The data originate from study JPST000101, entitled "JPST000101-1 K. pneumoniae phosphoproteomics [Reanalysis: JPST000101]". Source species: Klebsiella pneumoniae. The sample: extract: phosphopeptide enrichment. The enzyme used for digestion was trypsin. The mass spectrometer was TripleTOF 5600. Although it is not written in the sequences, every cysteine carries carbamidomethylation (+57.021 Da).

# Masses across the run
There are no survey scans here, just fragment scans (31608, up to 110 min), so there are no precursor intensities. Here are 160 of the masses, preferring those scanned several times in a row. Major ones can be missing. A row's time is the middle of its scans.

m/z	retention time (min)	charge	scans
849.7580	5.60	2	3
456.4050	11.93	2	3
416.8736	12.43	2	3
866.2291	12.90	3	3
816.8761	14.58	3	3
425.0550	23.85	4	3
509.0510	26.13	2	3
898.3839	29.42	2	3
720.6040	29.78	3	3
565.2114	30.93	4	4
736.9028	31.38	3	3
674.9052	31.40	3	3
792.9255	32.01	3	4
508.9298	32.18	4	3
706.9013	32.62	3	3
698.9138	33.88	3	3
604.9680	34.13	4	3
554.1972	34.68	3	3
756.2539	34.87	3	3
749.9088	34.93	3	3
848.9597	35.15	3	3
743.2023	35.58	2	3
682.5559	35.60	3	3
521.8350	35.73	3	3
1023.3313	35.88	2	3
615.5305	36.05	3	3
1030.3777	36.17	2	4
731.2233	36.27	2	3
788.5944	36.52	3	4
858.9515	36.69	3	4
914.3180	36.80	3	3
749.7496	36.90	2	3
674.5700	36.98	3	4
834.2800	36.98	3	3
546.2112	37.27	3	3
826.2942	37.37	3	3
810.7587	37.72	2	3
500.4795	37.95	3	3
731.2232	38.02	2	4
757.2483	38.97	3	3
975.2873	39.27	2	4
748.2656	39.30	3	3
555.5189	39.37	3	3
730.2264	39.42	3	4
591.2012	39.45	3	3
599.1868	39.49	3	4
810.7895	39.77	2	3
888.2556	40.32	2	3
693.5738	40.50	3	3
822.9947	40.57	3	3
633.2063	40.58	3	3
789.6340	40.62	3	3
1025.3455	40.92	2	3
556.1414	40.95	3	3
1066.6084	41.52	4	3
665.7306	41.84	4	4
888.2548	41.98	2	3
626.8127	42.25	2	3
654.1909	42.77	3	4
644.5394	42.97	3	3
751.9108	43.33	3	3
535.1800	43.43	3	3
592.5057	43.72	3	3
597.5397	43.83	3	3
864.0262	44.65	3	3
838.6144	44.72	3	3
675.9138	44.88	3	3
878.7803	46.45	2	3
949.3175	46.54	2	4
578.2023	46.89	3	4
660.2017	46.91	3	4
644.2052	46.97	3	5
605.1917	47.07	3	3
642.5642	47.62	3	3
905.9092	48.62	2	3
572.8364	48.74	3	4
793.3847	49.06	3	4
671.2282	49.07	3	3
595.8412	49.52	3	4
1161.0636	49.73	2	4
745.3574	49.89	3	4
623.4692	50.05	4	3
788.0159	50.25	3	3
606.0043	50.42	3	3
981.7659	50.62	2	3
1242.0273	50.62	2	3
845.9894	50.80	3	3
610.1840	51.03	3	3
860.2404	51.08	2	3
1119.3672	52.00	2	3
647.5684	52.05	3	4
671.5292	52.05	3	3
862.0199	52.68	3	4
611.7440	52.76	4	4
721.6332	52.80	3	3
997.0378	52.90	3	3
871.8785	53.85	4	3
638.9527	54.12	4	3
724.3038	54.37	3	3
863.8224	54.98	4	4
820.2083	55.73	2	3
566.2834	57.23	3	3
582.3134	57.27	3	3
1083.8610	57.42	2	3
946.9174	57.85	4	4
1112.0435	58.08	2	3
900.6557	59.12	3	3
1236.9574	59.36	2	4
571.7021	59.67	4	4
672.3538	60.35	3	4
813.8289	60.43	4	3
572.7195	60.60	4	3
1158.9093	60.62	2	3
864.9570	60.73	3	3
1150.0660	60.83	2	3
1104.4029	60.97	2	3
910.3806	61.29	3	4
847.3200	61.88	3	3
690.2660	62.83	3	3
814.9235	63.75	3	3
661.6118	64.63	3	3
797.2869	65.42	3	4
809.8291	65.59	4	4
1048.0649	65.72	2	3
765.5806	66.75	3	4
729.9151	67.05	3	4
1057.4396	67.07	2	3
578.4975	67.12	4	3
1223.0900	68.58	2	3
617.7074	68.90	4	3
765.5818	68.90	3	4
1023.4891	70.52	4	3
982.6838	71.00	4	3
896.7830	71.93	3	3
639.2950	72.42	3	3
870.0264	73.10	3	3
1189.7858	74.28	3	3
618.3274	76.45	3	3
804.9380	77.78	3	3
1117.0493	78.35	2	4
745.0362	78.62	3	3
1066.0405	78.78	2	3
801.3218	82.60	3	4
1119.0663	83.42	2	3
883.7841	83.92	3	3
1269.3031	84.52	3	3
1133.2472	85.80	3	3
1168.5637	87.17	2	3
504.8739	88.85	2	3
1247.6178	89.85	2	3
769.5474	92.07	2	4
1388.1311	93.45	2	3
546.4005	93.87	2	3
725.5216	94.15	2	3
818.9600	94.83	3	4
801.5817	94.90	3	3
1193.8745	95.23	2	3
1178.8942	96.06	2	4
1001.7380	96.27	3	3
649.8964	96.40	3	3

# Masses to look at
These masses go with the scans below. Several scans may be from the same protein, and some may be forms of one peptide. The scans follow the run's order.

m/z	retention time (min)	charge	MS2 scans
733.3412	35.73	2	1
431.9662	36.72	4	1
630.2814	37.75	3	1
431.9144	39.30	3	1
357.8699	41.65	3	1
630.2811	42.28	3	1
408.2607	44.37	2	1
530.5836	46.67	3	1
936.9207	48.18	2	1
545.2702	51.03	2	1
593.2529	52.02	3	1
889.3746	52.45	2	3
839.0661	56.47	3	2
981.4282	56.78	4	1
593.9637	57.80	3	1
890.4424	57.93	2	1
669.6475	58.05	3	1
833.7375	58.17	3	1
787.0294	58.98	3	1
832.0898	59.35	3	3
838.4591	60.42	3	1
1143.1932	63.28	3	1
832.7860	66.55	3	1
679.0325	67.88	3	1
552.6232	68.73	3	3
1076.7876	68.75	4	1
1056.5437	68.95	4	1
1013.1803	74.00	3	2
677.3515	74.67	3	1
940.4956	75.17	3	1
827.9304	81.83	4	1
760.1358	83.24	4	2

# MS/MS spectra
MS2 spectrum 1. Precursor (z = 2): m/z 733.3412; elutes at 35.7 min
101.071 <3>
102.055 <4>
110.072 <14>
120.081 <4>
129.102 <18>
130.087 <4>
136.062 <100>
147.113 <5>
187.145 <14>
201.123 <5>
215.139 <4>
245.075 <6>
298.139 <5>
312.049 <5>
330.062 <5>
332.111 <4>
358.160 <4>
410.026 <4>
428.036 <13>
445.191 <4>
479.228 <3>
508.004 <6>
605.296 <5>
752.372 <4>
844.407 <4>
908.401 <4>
Plausible peptides: {"LSDEITDSPM(ox)VDK": "90%"}
From: MipA/OmpV family protein (H7U16_13270, A0A7X1LMN0)
Fragment annotation:
immonium E	102.055
y1-H2O	129.102
y1-NH3	130.087
y1	147.113
b2	201.123
b3-H2O	298.139
b4	445.191
y5	605.296
y8-CH4SO	844.407
y8	908.401

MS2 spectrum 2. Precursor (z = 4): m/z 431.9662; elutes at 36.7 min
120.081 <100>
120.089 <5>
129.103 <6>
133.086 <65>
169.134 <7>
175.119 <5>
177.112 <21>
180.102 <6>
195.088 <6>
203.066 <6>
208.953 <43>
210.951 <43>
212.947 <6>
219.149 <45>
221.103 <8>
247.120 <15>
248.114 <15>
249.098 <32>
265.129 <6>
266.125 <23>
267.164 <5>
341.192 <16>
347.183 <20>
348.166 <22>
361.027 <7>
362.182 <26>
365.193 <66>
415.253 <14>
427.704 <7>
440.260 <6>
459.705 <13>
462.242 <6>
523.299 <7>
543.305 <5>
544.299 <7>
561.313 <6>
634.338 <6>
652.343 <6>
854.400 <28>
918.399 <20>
Plausible peptides: {"QHVPVFVSDEM(ox)VGHK": "99%"}
From: Small ribosomal subunit protein uS19 (rpsS, A6TEW8)
Fragment annotation:
immonium F	120.081
y1-H2O	129.103
internal-GH	195.088
internal-SD	203.066
b2-H2O	248.114
b2-NH3	249.098
b2	266.125
y3	341.192
b3-H2O	347.183
b3-NH3	348.166
b3	365.193
precursor-NH3⁴⁺	427.704
y4	440.260
y8²⁺	459.705
b4	462.242
y5-CH4SO	523.299
b5-H2O	543.305
b5	561.313
y6-CH4SO	652.343
y8-CH4SO	854.400
y8	918.399

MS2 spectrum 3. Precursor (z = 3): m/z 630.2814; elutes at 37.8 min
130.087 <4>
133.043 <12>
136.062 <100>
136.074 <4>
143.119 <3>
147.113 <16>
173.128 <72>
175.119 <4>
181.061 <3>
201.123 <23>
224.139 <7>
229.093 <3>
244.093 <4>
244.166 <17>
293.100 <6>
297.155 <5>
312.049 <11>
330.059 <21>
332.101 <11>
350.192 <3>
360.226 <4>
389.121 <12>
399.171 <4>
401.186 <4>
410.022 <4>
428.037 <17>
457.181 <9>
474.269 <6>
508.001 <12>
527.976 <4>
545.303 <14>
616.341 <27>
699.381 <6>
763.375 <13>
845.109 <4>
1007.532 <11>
Plausible peptides: {"TVCGNGIGS(ph)SLM(ox)AANNVK": "50%", "TVCGNGIGSS(ph)LM(ox)AANNVK": "40%"}
The doubt is over which residue is modified.
From: PTS sugar transporter subunit IIB (IE979_20785, A0A927DLH6)
Fragment annotation for the leading candidate:
y1-NH3	130.087
immonium C(cam)	133.043
y1	147.113
a2	173.128
b2	201.123
internal-GNG	229.093
internal-CGN	332.101
y3	360.226
internal-CGNG	389.121
y4	474.269
y5	545.303
y6	616.341
y7-CH4SO	699.381
y7	763.375

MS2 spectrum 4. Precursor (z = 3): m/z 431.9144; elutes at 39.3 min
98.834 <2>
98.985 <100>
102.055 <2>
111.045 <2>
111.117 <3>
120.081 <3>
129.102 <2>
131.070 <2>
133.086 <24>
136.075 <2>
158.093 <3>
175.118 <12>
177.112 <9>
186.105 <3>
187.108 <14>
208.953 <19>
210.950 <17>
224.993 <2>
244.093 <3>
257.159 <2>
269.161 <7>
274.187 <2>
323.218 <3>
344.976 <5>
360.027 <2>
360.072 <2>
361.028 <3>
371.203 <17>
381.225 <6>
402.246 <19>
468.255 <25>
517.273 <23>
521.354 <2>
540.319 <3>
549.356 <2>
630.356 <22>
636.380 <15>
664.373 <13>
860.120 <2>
Plausible peptides: {"DVRPPVIDQVR": "99%"}
From: Inosose dehydratase (iolE, A6THJ4)
Fragment annotation:
y1-NH3	158.093
y1	175.118
b3²⁺	186.105
a2	187.108
y2-NH3	257.159
y2	274.187
b3	371.203
y3	402.246
b4	468.255
y4	517.273
y9²⁺	540.319
y5	630.356
a6	636.380
b6	664.373

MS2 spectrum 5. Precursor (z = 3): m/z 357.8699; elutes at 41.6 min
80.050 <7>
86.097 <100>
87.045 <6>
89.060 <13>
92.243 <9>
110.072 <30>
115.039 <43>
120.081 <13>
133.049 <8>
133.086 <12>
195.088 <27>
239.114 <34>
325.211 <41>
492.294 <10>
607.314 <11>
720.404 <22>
Plausible peptides: {"LTHIDFVRA": "90%"}
From: Large ribosomal subunit protein bL25 (rplY, A6TBR5)
Fragment annotation:
immonium L/I	86.097
immonium H	110.072
immonium F	120.081
internal-TH	239.114
y4	492.294
y5	607.314
y6	720.404

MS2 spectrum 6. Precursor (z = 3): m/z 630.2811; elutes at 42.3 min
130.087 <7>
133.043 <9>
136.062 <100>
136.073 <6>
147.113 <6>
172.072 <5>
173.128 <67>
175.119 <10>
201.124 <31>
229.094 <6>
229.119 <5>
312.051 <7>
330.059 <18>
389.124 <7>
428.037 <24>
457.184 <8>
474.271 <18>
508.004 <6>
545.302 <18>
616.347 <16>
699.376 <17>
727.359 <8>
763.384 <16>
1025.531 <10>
Plausible peptides: {"TVCGNGIGS(ph)SLM(ox)AANNVK": "50%", "TVCGNGIGSS(ph)LM(ox)AANNVK": "35%"}
The doubt is over which residue is modified.
From: PTS sugar transporter subunit IIB (IE979_20785, A0A927DLH6)
Fragment annotation for the leading candidate:
y1-NH3	130.087
immonium C(cam)	133.043
y1	147.113
internal-GN	172.072
a2	173.128
b2	201.124
internal-NN	229.094
y4-NH3²⁺	229.119
internal-CGNG	389.124
y4	474.271
y5	545.302
y6	616.347
y7	763.384

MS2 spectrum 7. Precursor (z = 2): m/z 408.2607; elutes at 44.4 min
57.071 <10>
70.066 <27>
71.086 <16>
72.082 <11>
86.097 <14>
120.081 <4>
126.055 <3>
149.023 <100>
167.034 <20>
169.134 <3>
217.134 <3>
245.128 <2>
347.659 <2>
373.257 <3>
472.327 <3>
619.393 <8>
Plausible peptides: {"VPFVVVR": "80%"}
From: 5'-methylthioadenosine/S-adenosylhomocysteine nucleosidase (mtnN, A6T4W3), if the peptide is right
Fragment annotation:
immonium P	70.066
immonium V	72.082
immonium F	120.081
a2	169.134
y3	373.257
y4	472.327
y5	619.393

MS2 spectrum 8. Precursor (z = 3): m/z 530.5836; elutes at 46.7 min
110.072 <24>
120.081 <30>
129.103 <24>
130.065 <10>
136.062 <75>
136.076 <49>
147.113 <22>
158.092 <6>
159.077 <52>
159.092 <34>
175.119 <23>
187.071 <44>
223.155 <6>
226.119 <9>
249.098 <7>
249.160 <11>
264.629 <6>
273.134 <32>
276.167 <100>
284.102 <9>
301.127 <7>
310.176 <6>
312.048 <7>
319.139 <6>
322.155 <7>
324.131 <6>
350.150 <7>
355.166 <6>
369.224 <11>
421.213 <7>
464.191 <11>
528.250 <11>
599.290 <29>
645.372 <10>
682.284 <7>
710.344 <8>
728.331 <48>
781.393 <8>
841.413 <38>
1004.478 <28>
Plausible peptides: {"DAVNWYIEAHDTR": "65%", "DAVNWYLEAHDTR": "30%"}
Leucine and isoleucine cannot be told apart here.
From: Surface assembly of capsule (Q5XL56)
Fragment annotation for the leading candidate:
immonium H	110.072
immonium Y	136.076
y1-NH3	158.092
a2	159.077
immonium W	159.092
y1	175.119
b2	187.071
y4²⁺	264.629
internal-NW-CO	273.134
y2	276.167
internal-NW	301.127
internal-WY-CO	322.155
internal-AHD	324.131
internal-WY	350.150
y7²⁺	421.213
internal-NWY	464.191
y4	528.250
y5	599.290
y6	728.331
y7	841.413
y8	1004.478

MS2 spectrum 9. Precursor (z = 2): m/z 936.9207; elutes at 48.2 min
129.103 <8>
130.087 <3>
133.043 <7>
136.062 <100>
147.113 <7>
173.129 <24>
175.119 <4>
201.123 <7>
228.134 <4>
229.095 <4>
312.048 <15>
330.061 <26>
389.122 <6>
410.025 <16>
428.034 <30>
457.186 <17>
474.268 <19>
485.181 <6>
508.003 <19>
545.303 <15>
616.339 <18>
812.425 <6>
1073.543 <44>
Plausible peptides: {"TVCGNGIGS(ph)SLMAANNVK": "50%", "TVCGNGIGSS(ph)LMAANNVK": "40%"}
The doubt is over which residue is modified.
From: PTS sugar transporter subunit IIB (IE979_20785, A0A927DLH6)
Fragment annotation for the leading candidate:
y1-H2O	129.103
y1-NH3	130.087
immonium C(cam)	133.043
y1	147.113
a2	173.129
b2	201.123
internal-GIG	228.134
internal-GNG	229.095
internal-CGNG	389.122
y4	474.268
y5	545.303
y6	616.339
y11-H3PO4	1073.543

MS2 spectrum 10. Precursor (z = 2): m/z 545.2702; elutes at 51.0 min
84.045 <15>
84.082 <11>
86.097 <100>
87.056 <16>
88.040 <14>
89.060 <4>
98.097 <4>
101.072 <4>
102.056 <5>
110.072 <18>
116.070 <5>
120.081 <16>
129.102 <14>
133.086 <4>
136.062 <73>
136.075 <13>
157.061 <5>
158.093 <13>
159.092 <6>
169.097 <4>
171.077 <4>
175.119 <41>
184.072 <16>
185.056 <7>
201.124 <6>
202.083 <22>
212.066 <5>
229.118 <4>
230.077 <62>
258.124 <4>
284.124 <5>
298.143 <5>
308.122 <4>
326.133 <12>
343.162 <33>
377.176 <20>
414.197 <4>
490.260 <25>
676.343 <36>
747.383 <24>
Plausible peptides: {"NDLAWLSDR": "99%"}
From: Surface assembly of capsule (Q5XL56)
Fragment annotation:
immonium L/I	86.097
a1	87.056
immonium D	88.040
y1-NH3	158.093
immonium W	159.092
y1	175.119
internal-LS	201.124
a2	202.083
b2-H2O	212.066
internal-DL	229.118
b2	230.077
internal-AW	258.124
b3-NH3	326.133
b3	343.162
y3	377.176
b4	414.197
y4	490.260
y5	676.343
y6	747.383

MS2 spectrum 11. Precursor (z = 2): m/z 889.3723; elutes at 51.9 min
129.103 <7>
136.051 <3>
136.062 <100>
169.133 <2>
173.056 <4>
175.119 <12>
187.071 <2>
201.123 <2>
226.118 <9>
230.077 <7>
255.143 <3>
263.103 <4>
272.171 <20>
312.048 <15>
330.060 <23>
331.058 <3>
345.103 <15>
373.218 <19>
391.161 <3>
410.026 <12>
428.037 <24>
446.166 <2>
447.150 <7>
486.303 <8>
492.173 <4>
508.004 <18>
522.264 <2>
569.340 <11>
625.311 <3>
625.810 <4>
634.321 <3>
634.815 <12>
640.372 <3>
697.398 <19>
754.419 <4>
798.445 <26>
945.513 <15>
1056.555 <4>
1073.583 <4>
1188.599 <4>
Plausible peptides: {"DGGDFDQFTGAT(ph)ITPR": "98%"}
From: Ion-translocating oxidoreductase complex subunit G (rsxG, A0A6G4RII4)
Fragment annotation:
b2	173.056
y1	175.119
b3	230.077
y2-NH3	255.143
y2	272.171
b4	345.103
y3	373.218
internal-FDQ	391.161
y4	486.303
b5	492.173
y5-H3PO4	569.340
y6-H3PO4	640.372
y7-H3PO4	697.398
y8-H3PO4	798.445
y9-H3PO4	945.513
y10-H3PO4	1073.583
y11-H3PO4	1188.599

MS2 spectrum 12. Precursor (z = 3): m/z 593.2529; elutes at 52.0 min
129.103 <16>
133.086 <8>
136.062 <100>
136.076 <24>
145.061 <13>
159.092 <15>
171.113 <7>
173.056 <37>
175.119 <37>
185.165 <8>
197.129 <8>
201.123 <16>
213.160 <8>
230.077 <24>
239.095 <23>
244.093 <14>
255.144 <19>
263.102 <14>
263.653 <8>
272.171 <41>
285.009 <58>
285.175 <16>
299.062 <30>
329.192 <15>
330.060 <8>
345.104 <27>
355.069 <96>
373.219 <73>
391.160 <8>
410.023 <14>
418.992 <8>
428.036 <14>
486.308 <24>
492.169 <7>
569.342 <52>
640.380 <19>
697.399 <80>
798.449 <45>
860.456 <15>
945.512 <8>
The same neutral mass as scan 11, in a different charge state and at about the same time. The peaks in common include that scan's b2, b3, b4, b5, y1, y2, y3 and y4.
Plausible peptides: {"DGGDFDQFTGAT(ph)ITPR": "99%"}
From: Ion-translocating oxidoreductase complex subunit G (rsxG, A0A6G4RII4)
Fragment annotation:
a2	145.061
b2	173.056
y1	175.119
b3	230.077
internal-DQ	244.093
y2-NH3	255.144
internal-DF	263.102
y2	272.171
y5-H3PO4²⁺	285.175
b4	345.104
y3	373.219
internal-FDQ	391.160
y4	486.308
b5	492.169
y5-H3PO4	569.342
y6-H3PO4	640.380
y7-H3PO4	697.399
y8-H3PO4	798.449
y9-H3PO4	945.512

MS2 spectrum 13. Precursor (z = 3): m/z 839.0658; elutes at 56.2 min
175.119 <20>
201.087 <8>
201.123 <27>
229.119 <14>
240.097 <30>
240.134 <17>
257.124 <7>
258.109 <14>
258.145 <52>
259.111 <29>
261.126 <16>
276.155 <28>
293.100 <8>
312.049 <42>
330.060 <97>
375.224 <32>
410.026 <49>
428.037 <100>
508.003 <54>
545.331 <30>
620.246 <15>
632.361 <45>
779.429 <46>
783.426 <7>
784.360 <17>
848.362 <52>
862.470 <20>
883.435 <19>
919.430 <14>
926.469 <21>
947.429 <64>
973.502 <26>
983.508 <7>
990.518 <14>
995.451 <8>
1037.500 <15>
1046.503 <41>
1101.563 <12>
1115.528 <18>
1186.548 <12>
Plausible peptides: {"AM(ox)TYHLDVVSAEQQM(ox)FSGLVEK": "90%"}
From: ATP synthase epsilon chain (atpC, A6TG35)
Fragment annotation:
internal-AE	201.087
internal-LD-CO	201.123
internal-LD	229.119
internal-EQ-H2O	240.097
internal-QQ	257.124
internal-EQ	258.109
y2-H2O	258.145
y2	276.155
y3	375.224
y5	545.331
b5	620.246
y6	632.361
y7	779.429
b7-CH4SO	784.360
b7	848.362
y8-CH4SO	862.470
b8-CH4SO	883.435
a8	919.430
y8	926.469
b8	947.429
y9-NH3	1037.500
b9	1046.503
b10-H2O	1115.528
b11-H2O	1186.548

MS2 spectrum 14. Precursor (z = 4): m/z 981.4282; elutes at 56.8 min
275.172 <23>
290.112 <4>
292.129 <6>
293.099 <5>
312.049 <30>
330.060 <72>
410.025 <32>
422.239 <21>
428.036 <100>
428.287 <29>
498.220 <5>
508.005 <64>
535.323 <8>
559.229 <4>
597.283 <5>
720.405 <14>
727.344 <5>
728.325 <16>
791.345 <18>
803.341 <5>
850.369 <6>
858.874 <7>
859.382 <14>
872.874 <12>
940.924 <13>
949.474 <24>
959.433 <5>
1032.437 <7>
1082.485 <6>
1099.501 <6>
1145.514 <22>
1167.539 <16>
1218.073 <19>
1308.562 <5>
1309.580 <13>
Plausible peptides: {"TGYSYWHHIYTDGYYQQGYSLGDAM(ox)GGDGQLFAGK": "90%"}
From: Surface assembly of capsule (Q5XL56)
Fragment annotation:
y3	275.172
y4	422.239
y5	535.323
y7	720.405
b13²⁺	791.345
b14²⁺	872.874
y10	949.474
b8	1032.437
b9	1145.514
y12	1167.539
b10	1308.562

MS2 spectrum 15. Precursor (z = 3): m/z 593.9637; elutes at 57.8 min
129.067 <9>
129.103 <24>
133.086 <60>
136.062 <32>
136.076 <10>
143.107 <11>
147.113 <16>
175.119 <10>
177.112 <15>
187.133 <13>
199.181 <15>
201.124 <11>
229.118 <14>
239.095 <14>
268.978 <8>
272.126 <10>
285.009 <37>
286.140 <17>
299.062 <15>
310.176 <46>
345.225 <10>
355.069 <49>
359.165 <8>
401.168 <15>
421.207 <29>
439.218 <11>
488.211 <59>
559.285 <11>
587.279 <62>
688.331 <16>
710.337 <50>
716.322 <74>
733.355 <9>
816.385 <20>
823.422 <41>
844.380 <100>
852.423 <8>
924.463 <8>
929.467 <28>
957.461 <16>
Plausible peptides: {"DRSEVEQILDGVEYK": "99%"}
From: HTH-type transcriptional regulator KdgR (kdgR, A0AAW8AFP9)
Fragment annotation:
y1-H2O	129.103
immonium Y	136.076
y1	147.113
internal-EV-CO	201.124
internal-EV	229.118
internal-DGV	272.126
internal-LDG	286.140
y2	310.176
b3	359.165
internal-DGVE	401.168
y3-H2O	421.207
y3	439.218
b4	488.211
a5	559.285
b5	587.279
a6	688.331
y6	710.337
b6	716.322
a7	816.385
y7	823.422
b7	844.380
a8	929.467
b8	957.461

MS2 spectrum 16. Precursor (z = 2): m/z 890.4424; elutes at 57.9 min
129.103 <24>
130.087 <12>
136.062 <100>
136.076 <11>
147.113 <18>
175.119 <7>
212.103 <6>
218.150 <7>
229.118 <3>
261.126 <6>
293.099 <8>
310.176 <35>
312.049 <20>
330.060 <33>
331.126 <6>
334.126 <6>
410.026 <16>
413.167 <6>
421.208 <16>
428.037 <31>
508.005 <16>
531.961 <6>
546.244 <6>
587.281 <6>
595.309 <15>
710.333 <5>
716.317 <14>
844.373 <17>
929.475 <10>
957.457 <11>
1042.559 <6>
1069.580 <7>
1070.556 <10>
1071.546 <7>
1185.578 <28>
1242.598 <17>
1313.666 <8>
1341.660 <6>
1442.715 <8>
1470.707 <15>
Same neutral mass as scan 15, in a different charge state and at about the same time. Shared peaks include scan 15's b5, b6, b7, b8, y1, y2 and y6.
Plausible peptides: {"DRSEVEQILDGVEYK": "99%"}
From: HTH-type transcriptional regulator KdgR (kdgR, A0AAW8AFP9)
Fragment annotation:
y1-H2O	129.103
y1-NH3	130.087
immonium Y	136.076
y1	147.113
internal-EV	229.118
y2	310.176
y3-H2O	421.208
b5	587.281
y5	595.309
y6	710.333
b6	716.317
b7	844.373
a8	929.475
b8	957.457
a9	1042.559
b9	1070.556
b10	1185.578
b11	1242.598
a12	1313.666
b12	1341.660
a13	1442.715
b13	1470.707

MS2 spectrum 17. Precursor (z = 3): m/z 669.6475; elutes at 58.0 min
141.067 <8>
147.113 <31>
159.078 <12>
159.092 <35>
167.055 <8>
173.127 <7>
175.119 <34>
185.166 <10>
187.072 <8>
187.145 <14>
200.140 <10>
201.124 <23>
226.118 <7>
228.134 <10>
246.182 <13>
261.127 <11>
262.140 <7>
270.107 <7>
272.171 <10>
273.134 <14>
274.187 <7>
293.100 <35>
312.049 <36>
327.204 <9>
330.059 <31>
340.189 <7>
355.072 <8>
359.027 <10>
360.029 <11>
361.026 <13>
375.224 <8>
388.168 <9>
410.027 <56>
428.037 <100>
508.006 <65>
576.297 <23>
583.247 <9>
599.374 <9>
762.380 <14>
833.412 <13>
Plausible peptides: {"GETAM(ox)TINGPWAWSNIDK": "90%"}
From: Maltodextrin-binding protein (malE, A6TGU4)
Fragment annotation:
y1	147.113
a2	159.078
immonium W	159.092
b2	187.072
y2	262.140
b3-H2O	270.107
y3	375.224
y5	576.297
y6	762.380
y7	833.412

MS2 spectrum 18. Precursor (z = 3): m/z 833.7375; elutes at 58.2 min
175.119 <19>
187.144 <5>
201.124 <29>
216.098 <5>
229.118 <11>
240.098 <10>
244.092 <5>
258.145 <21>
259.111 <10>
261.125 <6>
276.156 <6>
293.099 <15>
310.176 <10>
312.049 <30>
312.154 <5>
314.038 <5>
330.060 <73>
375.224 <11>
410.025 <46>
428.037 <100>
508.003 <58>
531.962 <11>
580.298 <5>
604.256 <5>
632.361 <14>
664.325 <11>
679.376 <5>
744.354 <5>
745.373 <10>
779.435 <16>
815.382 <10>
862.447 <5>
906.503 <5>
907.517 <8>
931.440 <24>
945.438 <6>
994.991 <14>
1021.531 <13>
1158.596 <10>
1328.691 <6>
Relative to scan 13, this peptide measures about 15.98 Da lighter. Shared peaks include that scan's y2, y3, y6 and y7. Shifted by that mass: scan 13's b5 to 604.256, b8 to 931.440.
Plausible peptides: {"AMTYHLDVVSAEQQM(ox)FSGLVEK": "90%"}
From: ATP synthase epsilon chain (atpC, A6TG35)
Fragment annotation:
y2-H2O	258.145
y2	276.156
y3	375.224
b5	604.256
y6	632.361
y7	779.435
b8	931.440

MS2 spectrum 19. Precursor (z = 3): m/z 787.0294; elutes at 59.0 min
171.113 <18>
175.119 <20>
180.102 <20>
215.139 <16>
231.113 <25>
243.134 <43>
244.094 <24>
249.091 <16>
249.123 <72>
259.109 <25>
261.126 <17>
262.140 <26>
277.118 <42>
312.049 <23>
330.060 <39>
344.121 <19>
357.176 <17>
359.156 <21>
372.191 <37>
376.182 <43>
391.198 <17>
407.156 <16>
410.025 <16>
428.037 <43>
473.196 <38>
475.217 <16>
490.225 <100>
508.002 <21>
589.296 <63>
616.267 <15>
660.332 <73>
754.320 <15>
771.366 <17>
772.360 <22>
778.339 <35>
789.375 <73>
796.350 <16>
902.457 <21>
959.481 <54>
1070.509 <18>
Plausible peptides: {"EFLENYLM(ox)TDQGLEAVNNDK": "99%"}
From: Maltodextrin-binding protein (malE, A6TGU4)
Fragment annotation:
internal-GL	171.113
internal-LE-CO	215.139
internal-LE	243.134
internal-EN	244.094
internal-M(ox)T	249.091
a2	249.123
b2-H2O	259.109
internal-LM(ox)	261.126
y2	262.140
b2	277.118
internal-NND	344.121
internal-LEN	357.176
y3-NH3	359.156
b3-H2O	372.191
y3	376.182
internal-NYL	391.198
internal-ENY	407.156
y4-NH3	473.196
y4	490.225
y5	589.296
b5-NH3	616.267
y6	660.332
y7-H2O	771.366
b6-H2O	778.339
y7	789.375
b6	796.350
y8	902.457
y9	959.481
y10-NH3	1070.509

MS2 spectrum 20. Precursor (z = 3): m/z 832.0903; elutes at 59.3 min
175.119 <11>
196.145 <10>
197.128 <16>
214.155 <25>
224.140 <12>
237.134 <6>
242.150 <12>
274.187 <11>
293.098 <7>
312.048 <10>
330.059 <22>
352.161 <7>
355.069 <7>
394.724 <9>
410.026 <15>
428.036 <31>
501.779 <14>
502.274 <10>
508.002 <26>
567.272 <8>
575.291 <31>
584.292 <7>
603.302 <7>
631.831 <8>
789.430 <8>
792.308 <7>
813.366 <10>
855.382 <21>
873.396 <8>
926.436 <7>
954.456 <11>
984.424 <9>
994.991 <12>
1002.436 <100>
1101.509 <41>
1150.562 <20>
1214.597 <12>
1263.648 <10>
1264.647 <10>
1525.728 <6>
Plausible peptides: {"QLINTVHVDM(ox)LIVPLRDEEDE": "90%"}
From: Universal stress protein (uspA, A6TFB3)
Fragment annotation:
internal-VP	197.128
a2	214.155
b2-H2O	224.140
internal-VH	237.134
b2	242.150
internal-HVD	352.161
b7-H2O²⁺	394.724
b9-H2O²⁺	501.779
b10-H2O²⁺	575.291
b10²⁺	584.292
b11-H2O²⁺	631.831
b7-NH3	789.430
y6	792.308
y16-NH3²⁺	954.456
y8-H2O	984.424
y8	1002.436
y9	1101.509
b10-NH3	1150.562
y10	1214.597
b11-NH3	1263.648
b11-NH3+i	1264.647

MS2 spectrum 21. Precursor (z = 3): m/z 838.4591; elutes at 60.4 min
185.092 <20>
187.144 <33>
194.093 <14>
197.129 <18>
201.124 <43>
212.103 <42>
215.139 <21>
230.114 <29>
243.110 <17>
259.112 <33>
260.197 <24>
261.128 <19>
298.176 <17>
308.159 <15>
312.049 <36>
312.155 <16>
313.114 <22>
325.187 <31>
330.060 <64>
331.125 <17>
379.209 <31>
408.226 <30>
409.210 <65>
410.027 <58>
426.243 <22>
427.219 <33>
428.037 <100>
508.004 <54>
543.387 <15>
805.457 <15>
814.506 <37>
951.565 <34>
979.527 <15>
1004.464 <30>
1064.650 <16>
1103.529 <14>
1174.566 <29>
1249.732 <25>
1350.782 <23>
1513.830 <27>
Plausible peptides: {"QTITIGGSEIYTGQLHGVDVALLK": "90%"}
From: 5'-methylthioadenosine/S-adenosylhomocysteine nucleosidase (mtnN, A6T4W3)
Fragment annotation:
y3²⁺	187.144
b2-H2O	212.103
b2	230.114
y2	260.197
b3-H2O	325.187
internal-GGSE	331.125
internal-QLH	379.209
b4-NH3	427.219
y5	543.387
y15-NH3²⁺	805.457
y8	814.506
y9	951.565
y10	1064.650
y12	1249.732
y13	1350.782
y14	1513.830

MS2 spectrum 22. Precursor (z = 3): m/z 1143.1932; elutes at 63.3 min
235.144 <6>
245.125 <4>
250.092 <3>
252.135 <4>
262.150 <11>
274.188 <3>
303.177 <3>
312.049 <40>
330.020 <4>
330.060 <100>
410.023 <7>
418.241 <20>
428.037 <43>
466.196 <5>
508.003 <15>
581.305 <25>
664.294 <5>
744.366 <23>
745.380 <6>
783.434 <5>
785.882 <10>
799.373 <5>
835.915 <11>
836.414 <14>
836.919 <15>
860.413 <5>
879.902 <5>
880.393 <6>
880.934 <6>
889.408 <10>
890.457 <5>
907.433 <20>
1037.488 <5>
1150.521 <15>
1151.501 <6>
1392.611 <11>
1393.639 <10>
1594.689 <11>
Plausible peptides: {"YTN(deam)GNLTLTPGIGVEWNSDNQNEYYYGVSR at M+2": "75%", "YTNGN(deam)LTLTPGIGVEWNSDNQNEYYYGVSR at M+2": "10%"}
From: MipA/OmpV family protein (H7U16_13270, A0A7X1LMN0)
Fragment annotation for the leading candidate:
y2-NH3	245.125
y2	262.150
y4	418.241
y5	581.305
b6	664.294
y6	744.366
b8-H2O	860.413
y7-H2O	889.408
y7	907.433
y9	1150.521
y11	1392.611
y13	1594.689

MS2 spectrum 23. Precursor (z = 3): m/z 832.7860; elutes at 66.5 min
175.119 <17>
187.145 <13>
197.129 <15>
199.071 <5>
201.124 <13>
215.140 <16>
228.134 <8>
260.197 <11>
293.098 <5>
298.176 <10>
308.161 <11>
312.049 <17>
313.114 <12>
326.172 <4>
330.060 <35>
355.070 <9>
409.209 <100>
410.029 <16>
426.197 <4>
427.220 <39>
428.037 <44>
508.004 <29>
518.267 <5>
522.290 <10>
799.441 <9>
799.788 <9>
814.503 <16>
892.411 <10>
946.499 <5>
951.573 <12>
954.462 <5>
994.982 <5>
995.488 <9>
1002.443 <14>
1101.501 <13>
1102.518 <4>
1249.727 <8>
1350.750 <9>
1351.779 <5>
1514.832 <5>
Compared with scan 21, this peptide measures about 17.02 Da lighter. Shared peaks include scan 21's y2, y3²⁺, y8, y9 and y12.
Plausible peptides: {"(pyro)-QTITIGGSEIYTGQLHGVDVALLK": "90%"}
From: 5'-methylthioadenosine/S-adenosylhomocysteine nucleosidase (mtnN, A6T4W3)
Fragment annotation:
y3²⁺	187.145
internal-TI-H2O	197.129
internal-TI	215.140
internal-IGG	228.134
y2	260.197
a3	298.176
b3-H2O	308.161
b3	326.172
b4-H2O	409.209
b4	427.220
b5-H2O	522.290
y8	814.503
y9	951.573
y12	1249.727

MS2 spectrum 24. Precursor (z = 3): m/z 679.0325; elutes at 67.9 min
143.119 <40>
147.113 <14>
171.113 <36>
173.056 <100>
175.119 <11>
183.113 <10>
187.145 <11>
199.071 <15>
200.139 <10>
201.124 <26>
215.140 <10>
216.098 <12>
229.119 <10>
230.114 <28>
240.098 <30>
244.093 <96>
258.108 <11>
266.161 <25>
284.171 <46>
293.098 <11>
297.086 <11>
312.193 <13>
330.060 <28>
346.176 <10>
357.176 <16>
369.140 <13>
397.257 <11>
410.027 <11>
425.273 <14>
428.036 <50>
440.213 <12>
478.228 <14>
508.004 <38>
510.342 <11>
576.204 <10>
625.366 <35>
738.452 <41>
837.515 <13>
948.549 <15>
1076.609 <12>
Plausible peptides: {"DGALTQQEVQQVIDLLHK": "99%"}
From: Protein ytfJ (ytfJ, A0A2L1C4E2)
Fragment annotation:
y1	147.113
b2	173.056
internal-LT-CO	187.145
internal-EV-CO	201.124
internal-LT	215.140
a3	216.098
internal-EV	229.119
internal-TQ	230.114
internal-QE-H2O	240.098
b3	244.093
internal-QE	258.108
y2-H2O	266.161
y2	284.171
b4	357.176
y3	397.257
b5-H2O	440.213
y4	510.342
y5	625.366
y6	738.452
y7	837.515
y8-NH3	948.549
y9-NH3	1076.609

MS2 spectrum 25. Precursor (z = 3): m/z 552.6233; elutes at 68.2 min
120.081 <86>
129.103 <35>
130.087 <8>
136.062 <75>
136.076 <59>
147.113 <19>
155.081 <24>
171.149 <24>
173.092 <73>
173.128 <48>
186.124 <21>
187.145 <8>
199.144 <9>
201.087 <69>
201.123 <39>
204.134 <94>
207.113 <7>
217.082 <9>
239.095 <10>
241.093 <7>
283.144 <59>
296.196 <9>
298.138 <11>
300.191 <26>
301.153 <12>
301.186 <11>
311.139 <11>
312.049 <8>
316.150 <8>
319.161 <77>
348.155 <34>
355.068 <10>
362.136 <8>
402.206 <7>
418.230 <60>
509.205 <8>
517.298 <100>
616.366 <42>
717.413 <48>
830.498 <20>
Plausible peptides: {"AEFYSEVLTVVVDGK": "99%"}
From: Large ribosomal subunit protein bL25 (rplY, A6TBR5)
Fragment annotation:
immonium F	120.081
y1-H2O	129.103
y1-NH3	130.087
immonium Y	136.076
y1	147.113
internal-VV-CO	171.149
a2	173.092
internal-TV-CO	173.128
y2-H2O	186.124
internal-VV	199.144
b2	201.087
internal-TV	201.123
y2	204.134
internal-SE	217.082
internal-FY-CO	283.144
internal-SEV-H2O	298.138
internal-TVV	300.191
y3-H2O	301.153
internal-FY	311.139
internal-SEV	316.150
y3	319.161
b3	348.155
y4	418.230
y5	517.298
y6	616.366
y7	717.413
y8	830.498

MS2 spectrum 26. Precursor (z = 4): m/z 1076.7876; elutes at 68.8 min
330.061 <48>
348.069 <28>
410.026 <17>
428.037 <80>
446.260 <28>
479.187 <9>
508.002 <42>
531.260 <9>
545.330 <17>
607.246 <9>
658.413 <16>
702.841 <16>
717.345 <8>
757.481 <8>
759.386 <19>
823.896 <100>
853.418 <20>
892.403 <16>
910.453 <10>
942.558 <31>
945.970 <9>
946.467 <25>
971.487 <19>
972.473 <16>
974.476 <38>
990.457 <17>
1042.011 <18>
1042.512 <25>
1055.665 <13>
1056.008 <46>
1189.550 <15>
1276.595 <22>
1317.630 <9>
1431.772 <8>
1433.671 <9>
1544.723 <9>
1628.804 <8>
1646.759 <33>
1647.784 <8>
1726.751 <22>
Plausible peptides: {"RISEETHHALTELSTNAGYPITETLSGS(ph)GDLGQVLVDAIK at M+1": "30%", "RISEETHHALTELSTNAGYPITETLS(ph)GSGDLGQVLVDAIK at M+1": "25%", "RISEETHHALTELSTNAGYPITET(ph)LSGSGDLGQVLVDAIK at M+1": "15%", "RISEETHHALTELSTNAGYPIT(ph)ETLSGSGDLGQVLVDAIK at M+1": "10%"}
The doubt is over which residue is modified.
From: Universal stress protein (uspA, A6TFB3), if the peptide is right
Fragment annotation for the leading candidate:
y4	446.260
b9²⁺	531.260
y5	545.330
y6	658.413
b12²⁺	702.841
y14-H2O²⁺	717.345
y7	757.481
b13²⁺	759.386
b7	853.418
b16²⁺	910.453
y9	942.558
b17²⁺	945.970
b17²⁺+i	946.467
b8-H2O	972.473
b18²⁺	974.476
b19²⁺	1056.008
b24-H2O²⁺	1317.630

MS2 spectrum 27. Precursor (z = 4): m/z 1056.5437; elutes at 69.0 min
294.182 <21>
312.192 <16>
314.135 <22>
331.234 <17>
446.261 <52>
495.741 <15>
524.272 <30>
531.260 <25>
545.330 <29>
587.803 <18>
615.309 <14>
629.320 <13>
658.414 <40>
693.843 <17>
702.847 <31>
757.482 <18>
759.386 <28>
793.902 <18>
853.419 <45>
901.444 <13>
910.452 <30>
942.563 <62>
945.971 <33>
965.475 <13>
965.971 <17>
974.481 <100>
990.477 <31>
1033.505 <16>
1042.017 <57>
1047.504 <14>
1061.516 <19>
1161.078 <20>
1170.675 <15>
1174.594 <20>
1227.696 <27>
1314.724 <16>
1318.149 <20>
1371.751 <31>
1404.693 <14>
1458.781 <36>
Plausible peptides: {"RISEETHHALTELSTNAGYPITETLSGSGDLGQVLVDAIK": "99%"}
From: Universal stress protein (uspA, A6TFB3)
Fragment annotation:
internal-PIT-H2O	294.182
internal-PIT	312.192
y3	331.234
y4	446.261
b8²⁺	495.741
b9²⁺	531.260
y5	545.330
b10²⁺	587.803
b5	615.309
b11-H2O²⁺	629.320
y6	658.414
b12-H2O²⁺	693.843
b12²⁺	702.847
y7	757.482
b13²⁺	759.386
b14-H2O²⁺	793.902
b7	853.419
b16-H2O²⁺	901.444
b16²⁺	910.452
y9	942.563
b17²⁺	945.971
b18-H2O²⁺	965.475
b18-NH3²⁺	965.971
b18²⁺	974.481
b8	990.477
b19-NH3²⁺	1047.504
b9	1061.516
b21²⁺	1161.078
y11	1170.675
b10	1174.594
y12	1227.696
y13	1314.724
y14	1371.751
b12	1404.693
y15	1458.781

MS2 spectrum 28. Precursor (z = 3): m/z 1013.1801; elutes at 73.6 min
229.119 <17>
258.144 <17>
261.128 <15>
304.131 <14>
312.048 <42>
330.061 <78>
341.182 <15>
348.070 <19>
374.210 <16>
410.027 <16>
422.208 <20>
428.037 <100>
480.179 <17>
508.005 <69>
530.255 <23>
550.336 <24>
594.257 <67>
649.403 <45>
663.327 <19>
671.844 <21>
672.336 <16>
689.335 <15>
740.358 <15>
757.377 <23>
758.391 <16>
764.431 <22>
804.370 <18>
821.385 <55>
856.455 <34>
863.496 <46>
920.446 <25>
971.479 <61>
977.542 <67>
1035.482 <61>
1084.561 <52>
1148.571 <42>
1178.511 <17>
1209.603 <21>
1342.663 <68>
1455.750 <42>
Plausible peptides: {"VSLIHVDVNYSDLYTGLIDVNLGDM(ox)QK": "99%"}
From: Universal stress protein (uspA, A6TFB3)
Fragment annotation:
internal-DL	229.119
y2-NH3	258.144
y3	422.208
y5-CH4SO	530.255
b5	550.336
y5	594.257
b6	649.403
b12-NH3²⁺	663.327
b12²⁺	671.844
y6-H2O	689.335
b7	764.431
y7	821.385
y8-CH4SO	856.455
b8	863.496
y8	920.446
y9-CH4SO	971.479
b9	977.542
y9	1035.482
y10-CH4SO	1084.561
y10	1148.571
b12	1342.663
b13	1455.750

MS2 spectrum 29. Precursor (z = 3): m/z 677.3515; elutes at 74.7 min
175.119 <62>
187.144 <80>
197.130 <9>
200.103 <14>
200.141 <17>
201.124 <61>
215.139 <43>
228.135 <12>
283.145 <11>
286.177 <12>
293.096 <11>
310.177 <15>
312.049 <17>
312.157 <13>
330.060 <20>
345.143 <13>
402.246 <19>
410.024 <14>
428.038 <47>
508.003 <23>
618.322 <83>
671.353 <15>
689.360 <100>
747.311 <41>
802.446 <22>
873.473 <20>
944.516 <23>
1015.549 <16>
Plausible peptides: {"TLAQAWSQEAAAIASELNR": "99%"}
From: Lipoprotein (NCTC9645_00312, A0A2X3CD81)
Fragment annotation:
y1	175.119
a2	187.144
b2-H2O	197.130
internal-AQ	200.103
internal-LN-CO	200.141
b2	215.139
internal-LN	228.135
b3	286.177
internal-SQE	345.143
y3	402.246
y5	618.322
b6	671.353
y6	689.360
y7	802.446
y8	873.473
y9	944.516
y10	1015.549

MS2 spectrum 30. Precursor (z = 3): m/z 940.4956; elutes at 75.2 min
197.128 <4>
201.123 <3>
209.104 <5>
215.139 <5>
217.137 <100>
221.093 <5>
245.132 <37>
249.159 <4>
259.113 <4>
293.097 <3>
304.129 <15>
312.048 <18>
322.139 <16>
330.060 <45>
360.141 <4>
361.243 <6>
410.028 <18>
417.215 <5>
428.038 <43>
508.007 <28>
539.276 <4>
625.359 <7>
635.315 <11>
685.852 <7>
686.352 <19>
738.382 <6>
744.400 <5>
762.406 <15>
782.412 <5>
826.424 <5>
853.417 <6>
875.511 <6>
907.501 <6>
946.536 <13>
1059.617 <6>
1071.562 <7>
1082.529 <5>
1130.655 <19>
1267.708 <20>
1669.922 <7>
Plausible peptides: {"MIYGTLTEELSNTVHALALHTYTIK": "90%"}
From: DNA-binding transcriptional regulator BolA (CRN12_19345, A0A6B2EWI5)
Fragment annotation:
internal-TL-H2O	197.128
internal-LS	201.123
internal-HA	209.104
internal-TL	215.139
a2	217.137
internal-YG	221.093
b2	245.132
internal-YGT-H2O	304.129
internal-YGT	322.139
internal-TEE	360.141
y3	361.243
y5	625.359
y6-H2O	744.400
y6	762.406
y7	875.511
y8	946.536
y9	1059.617
y10	1130.655
y11	1267.708

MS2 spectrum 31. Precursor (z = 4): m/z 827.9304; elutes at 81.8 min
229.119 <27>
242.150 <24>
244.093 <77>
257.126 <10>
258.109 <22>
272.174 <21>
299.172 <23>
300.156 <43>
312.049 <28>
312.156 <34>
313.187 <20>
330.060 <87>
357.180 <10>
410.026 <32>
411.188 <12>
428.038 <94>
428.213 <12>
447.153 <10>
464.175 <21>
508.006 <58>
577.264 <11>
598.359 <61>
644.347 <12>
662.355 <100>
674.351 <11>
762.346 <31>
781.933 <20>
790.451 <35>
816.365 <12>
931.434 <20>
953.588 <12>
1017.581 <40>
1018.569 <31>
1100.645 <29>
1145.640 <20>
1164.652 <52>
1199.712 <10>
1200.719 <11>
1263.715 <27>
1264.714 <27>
Plausible peptides: {"DQYGINAASSAQEVAQIADIVFGAVKPGIM(ox)TK": "90%"}
From: Pyrroline-5-carboxylate reductase (proC, A0A8D6D4X2)
Fragment annotation:
b2	244.093
internal-NAA	257.126
internal-INA	299.172
internal-EVA	300.156
internal-AQI	313.187
internal-QEV	357.180
internal-AQEV	428.213
b4-NH3	447.153
b4	464.175
b5	577.264
y6-CH4SO	598.359
y6-H2O	644.347
y6	662.355
b7	762.346
y15²⁺	781.933
y7	790.451
y10	1017.581
y11-CH4SO	1100.645
y11	1164.652
y12-CH4SO	1199.712
y12-CH4SO+i	1200.719
y12	1263.715
y12+i	1264.714

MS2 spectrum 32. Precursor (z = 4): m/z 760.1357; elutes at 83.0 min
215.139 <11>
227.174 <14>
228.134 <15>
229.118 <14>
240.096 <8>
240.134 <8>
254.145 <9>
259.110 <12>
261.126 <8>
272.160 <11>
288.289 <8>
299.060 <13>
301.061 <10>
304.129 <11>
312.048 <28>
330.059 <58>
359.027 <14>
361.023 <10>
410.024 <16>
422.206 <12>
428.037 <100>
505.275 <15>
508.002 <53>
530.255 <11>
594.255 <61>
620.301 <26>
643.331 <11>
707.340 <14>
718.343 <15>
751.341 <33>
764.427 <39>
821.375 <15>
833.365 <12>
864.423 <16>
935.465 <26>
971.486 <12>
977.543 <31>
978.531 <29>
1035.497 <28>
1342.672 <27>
The same neutral mass as scan 28, at another charge, but 9 min later. Recurring here: that scan's b7, b9, b12, y3, y5, y7 and y9.
Plausible peptides: {"VSLIHVDVNYSDLYTGLIDVNLGDM(ox)QK": "90%"}
From: Universal stress protein (uspA, A6TFB3)
Fragment annotation:
internal-TGL	272.160
y3	422.206
y5-CH4SO	530.255
y5	594.255
y6	707.340
b7	764.427
y7	821.375
y9-CH4SO	971.486
b9	977.543
y9	1035.497
b12	1342.672

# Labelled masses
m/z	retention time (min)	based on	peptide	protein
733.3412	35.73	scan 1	LSDEITDSPM(ox)VDK	MipA/OmpV family protein (A0A7X1LMN0)
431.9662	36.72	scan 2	QHVPVFVSDEM(ox)VGHK	rpsS
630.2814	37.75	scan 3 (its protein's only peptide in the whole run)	TVCGNGIGS(ph)SLM(ox)AANNVK (site uncertain)	PTS sugar transporter subunit IIB (A0A927DLH6) (rests on one peptide)
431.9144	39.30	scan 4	DVRPPVIDQVR	iolE
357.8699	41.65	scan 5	LTHIDFVRA	rplY
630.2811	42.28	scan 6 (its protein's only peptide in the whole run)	TVCGNGIGS(ph)SLM(ox)AANNVK (site uncertain)	PTS sugar transporter subunit IIB (A0A927DLH6) (rests on one peptide)
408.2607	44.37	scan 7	VPFVVVR (uncertain)	mtnN, if the peptide is right
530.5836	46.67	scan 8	DAVNWYIEAHDTR (I or L uncertain)	Surface assembly of capsule (Q5XL56)
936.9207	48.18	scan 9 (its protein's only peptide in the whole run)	TVCGNGIGS(ph)SLMAANNVK (site uncertain)	PTS sugar transporter subunit IIB (A0A927DLH6) (rests on one peptide)
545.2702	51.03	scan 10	NDLAWLSDR	Surface assembly of capsule (Q5XL56)
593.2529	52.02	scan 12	DGGDFDQFTGAT(ph)ITPR	rsxG
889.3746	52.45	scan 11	DGGDFDQFTGAT(ph)ITPR	rsxG
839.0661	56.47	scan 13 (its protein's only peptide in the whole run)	AM(ox)TYHLDVVSAEQQM(ox)FSGLVEK	atpC (rests on one peptide)
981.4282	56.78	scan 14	TGYSYWHHIYTDGYYQQGYSLGDAM(ox)GGDGQLFAGK	Surface assembly of capsule (Q5XL56)
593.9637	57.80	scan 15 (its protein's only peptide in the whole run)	DRSEVEQILDGVEYK	kdgR (rests on one peptide)
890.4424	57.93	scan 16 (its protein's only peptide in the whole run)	DRSEVEQILDGVEYK	kdgR (rests on one peptide)
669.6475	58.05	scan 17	GETAM(ox)TINGPWAWSNIDK	malE
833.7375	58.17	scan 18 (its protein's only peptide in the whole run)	AMTYHLDVVSAEQQM(ox)FSGLVEK	atpC (rests on one peptide)
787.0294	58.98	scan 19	EFLENYLM(ox)TDQGLEAVNNDK	malE
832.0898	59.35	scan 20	QLINTVHVDM(ox)LIVPLRDEEDE	uspA
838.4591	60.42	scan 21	QTITIGGSEIYTGQLHGVDVALLK	mtnN
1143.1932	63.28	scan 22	YTN(deam)GNLTLTPGIGVEWNSDNQNEYYYGVSR at M+2 (uncertain)	MipA/OmpV family protein (A0A7X1LMN0)
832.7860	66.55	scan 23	(pyro)-QTITIGGSEIYTGQLHGVDVALLK	mtnN
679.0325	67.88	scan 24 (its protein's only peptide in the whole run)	DGALTQQEVQQVIDLLHK	ytfJ (rests on one peptide)
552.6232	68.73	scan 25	AEFYSEVLTVVVDGK	rplY
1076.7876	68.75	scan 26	RISEETHHALTELSTNAGYPITETLSGS(ph)GDLGQVLVDAIK at M+1 (only a guess)	uspA, if the peptide is right
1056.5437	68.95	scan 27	RISEETHHALTELSTNAGYPITETLSGSGDLGQVLVDAIK	uspA
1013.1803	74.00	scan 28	VSLIHVDVNYSDLYTGLIDVNLGDM(ox)QK	uspA
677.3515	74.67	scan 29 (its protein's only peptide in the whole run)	TLAQAWSQEAAAIASELNR	Lipoprotein (A0A2X3CD81) (rests on one peptide)
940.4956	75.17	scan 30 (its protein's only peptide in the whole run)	MIYGTLTEELSNTVHALALHTYTIK	DNA-binding transcriptional regulator BolA (A0A6B2EWI5) (rests on one peptide)
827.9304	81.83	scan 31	DQYGINAASSAQEVAQIADIVFGAVKPGIM(ox)TK	proC
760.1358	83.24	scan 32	VSLIHVDVNYSDLYTGLIDVNLGDM(ox)QK	uspA

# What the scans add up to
- Scans 1 and 22: 2 peptides of MipA/OmpV family protein (H7U16_13270, A0A7X1LMN0). These scans cover residues 149-178 and 222-234 of its 248 residues.
- Scans 5 and 25: 2 peptides of Large ribosomal subunit protein bL25 (rplY, A6TBR5). These scans cover residues 54-68 and 86-94 of its 94 residues.
- Scans 8, 10 and 14: 3 peptides of Surface assembly of capsule (Q5XL56). These scans cover residues 62-70, 369-381 and 387-421 of its 504 residues.
- Scans 17 and 19: 2 peptides of Maltodextrin-binding protein (malE, A6TGU4). These scans cover residues 246-263 and 304-323 of its 396 residues.
- Scans 20, 27, 28 and 32: 3 peptides of Universal stress protein (uspA, A6TFB3). These scans cover residues 34-100 and 125-145 of its 145 residues. Scan 26 may belong here too.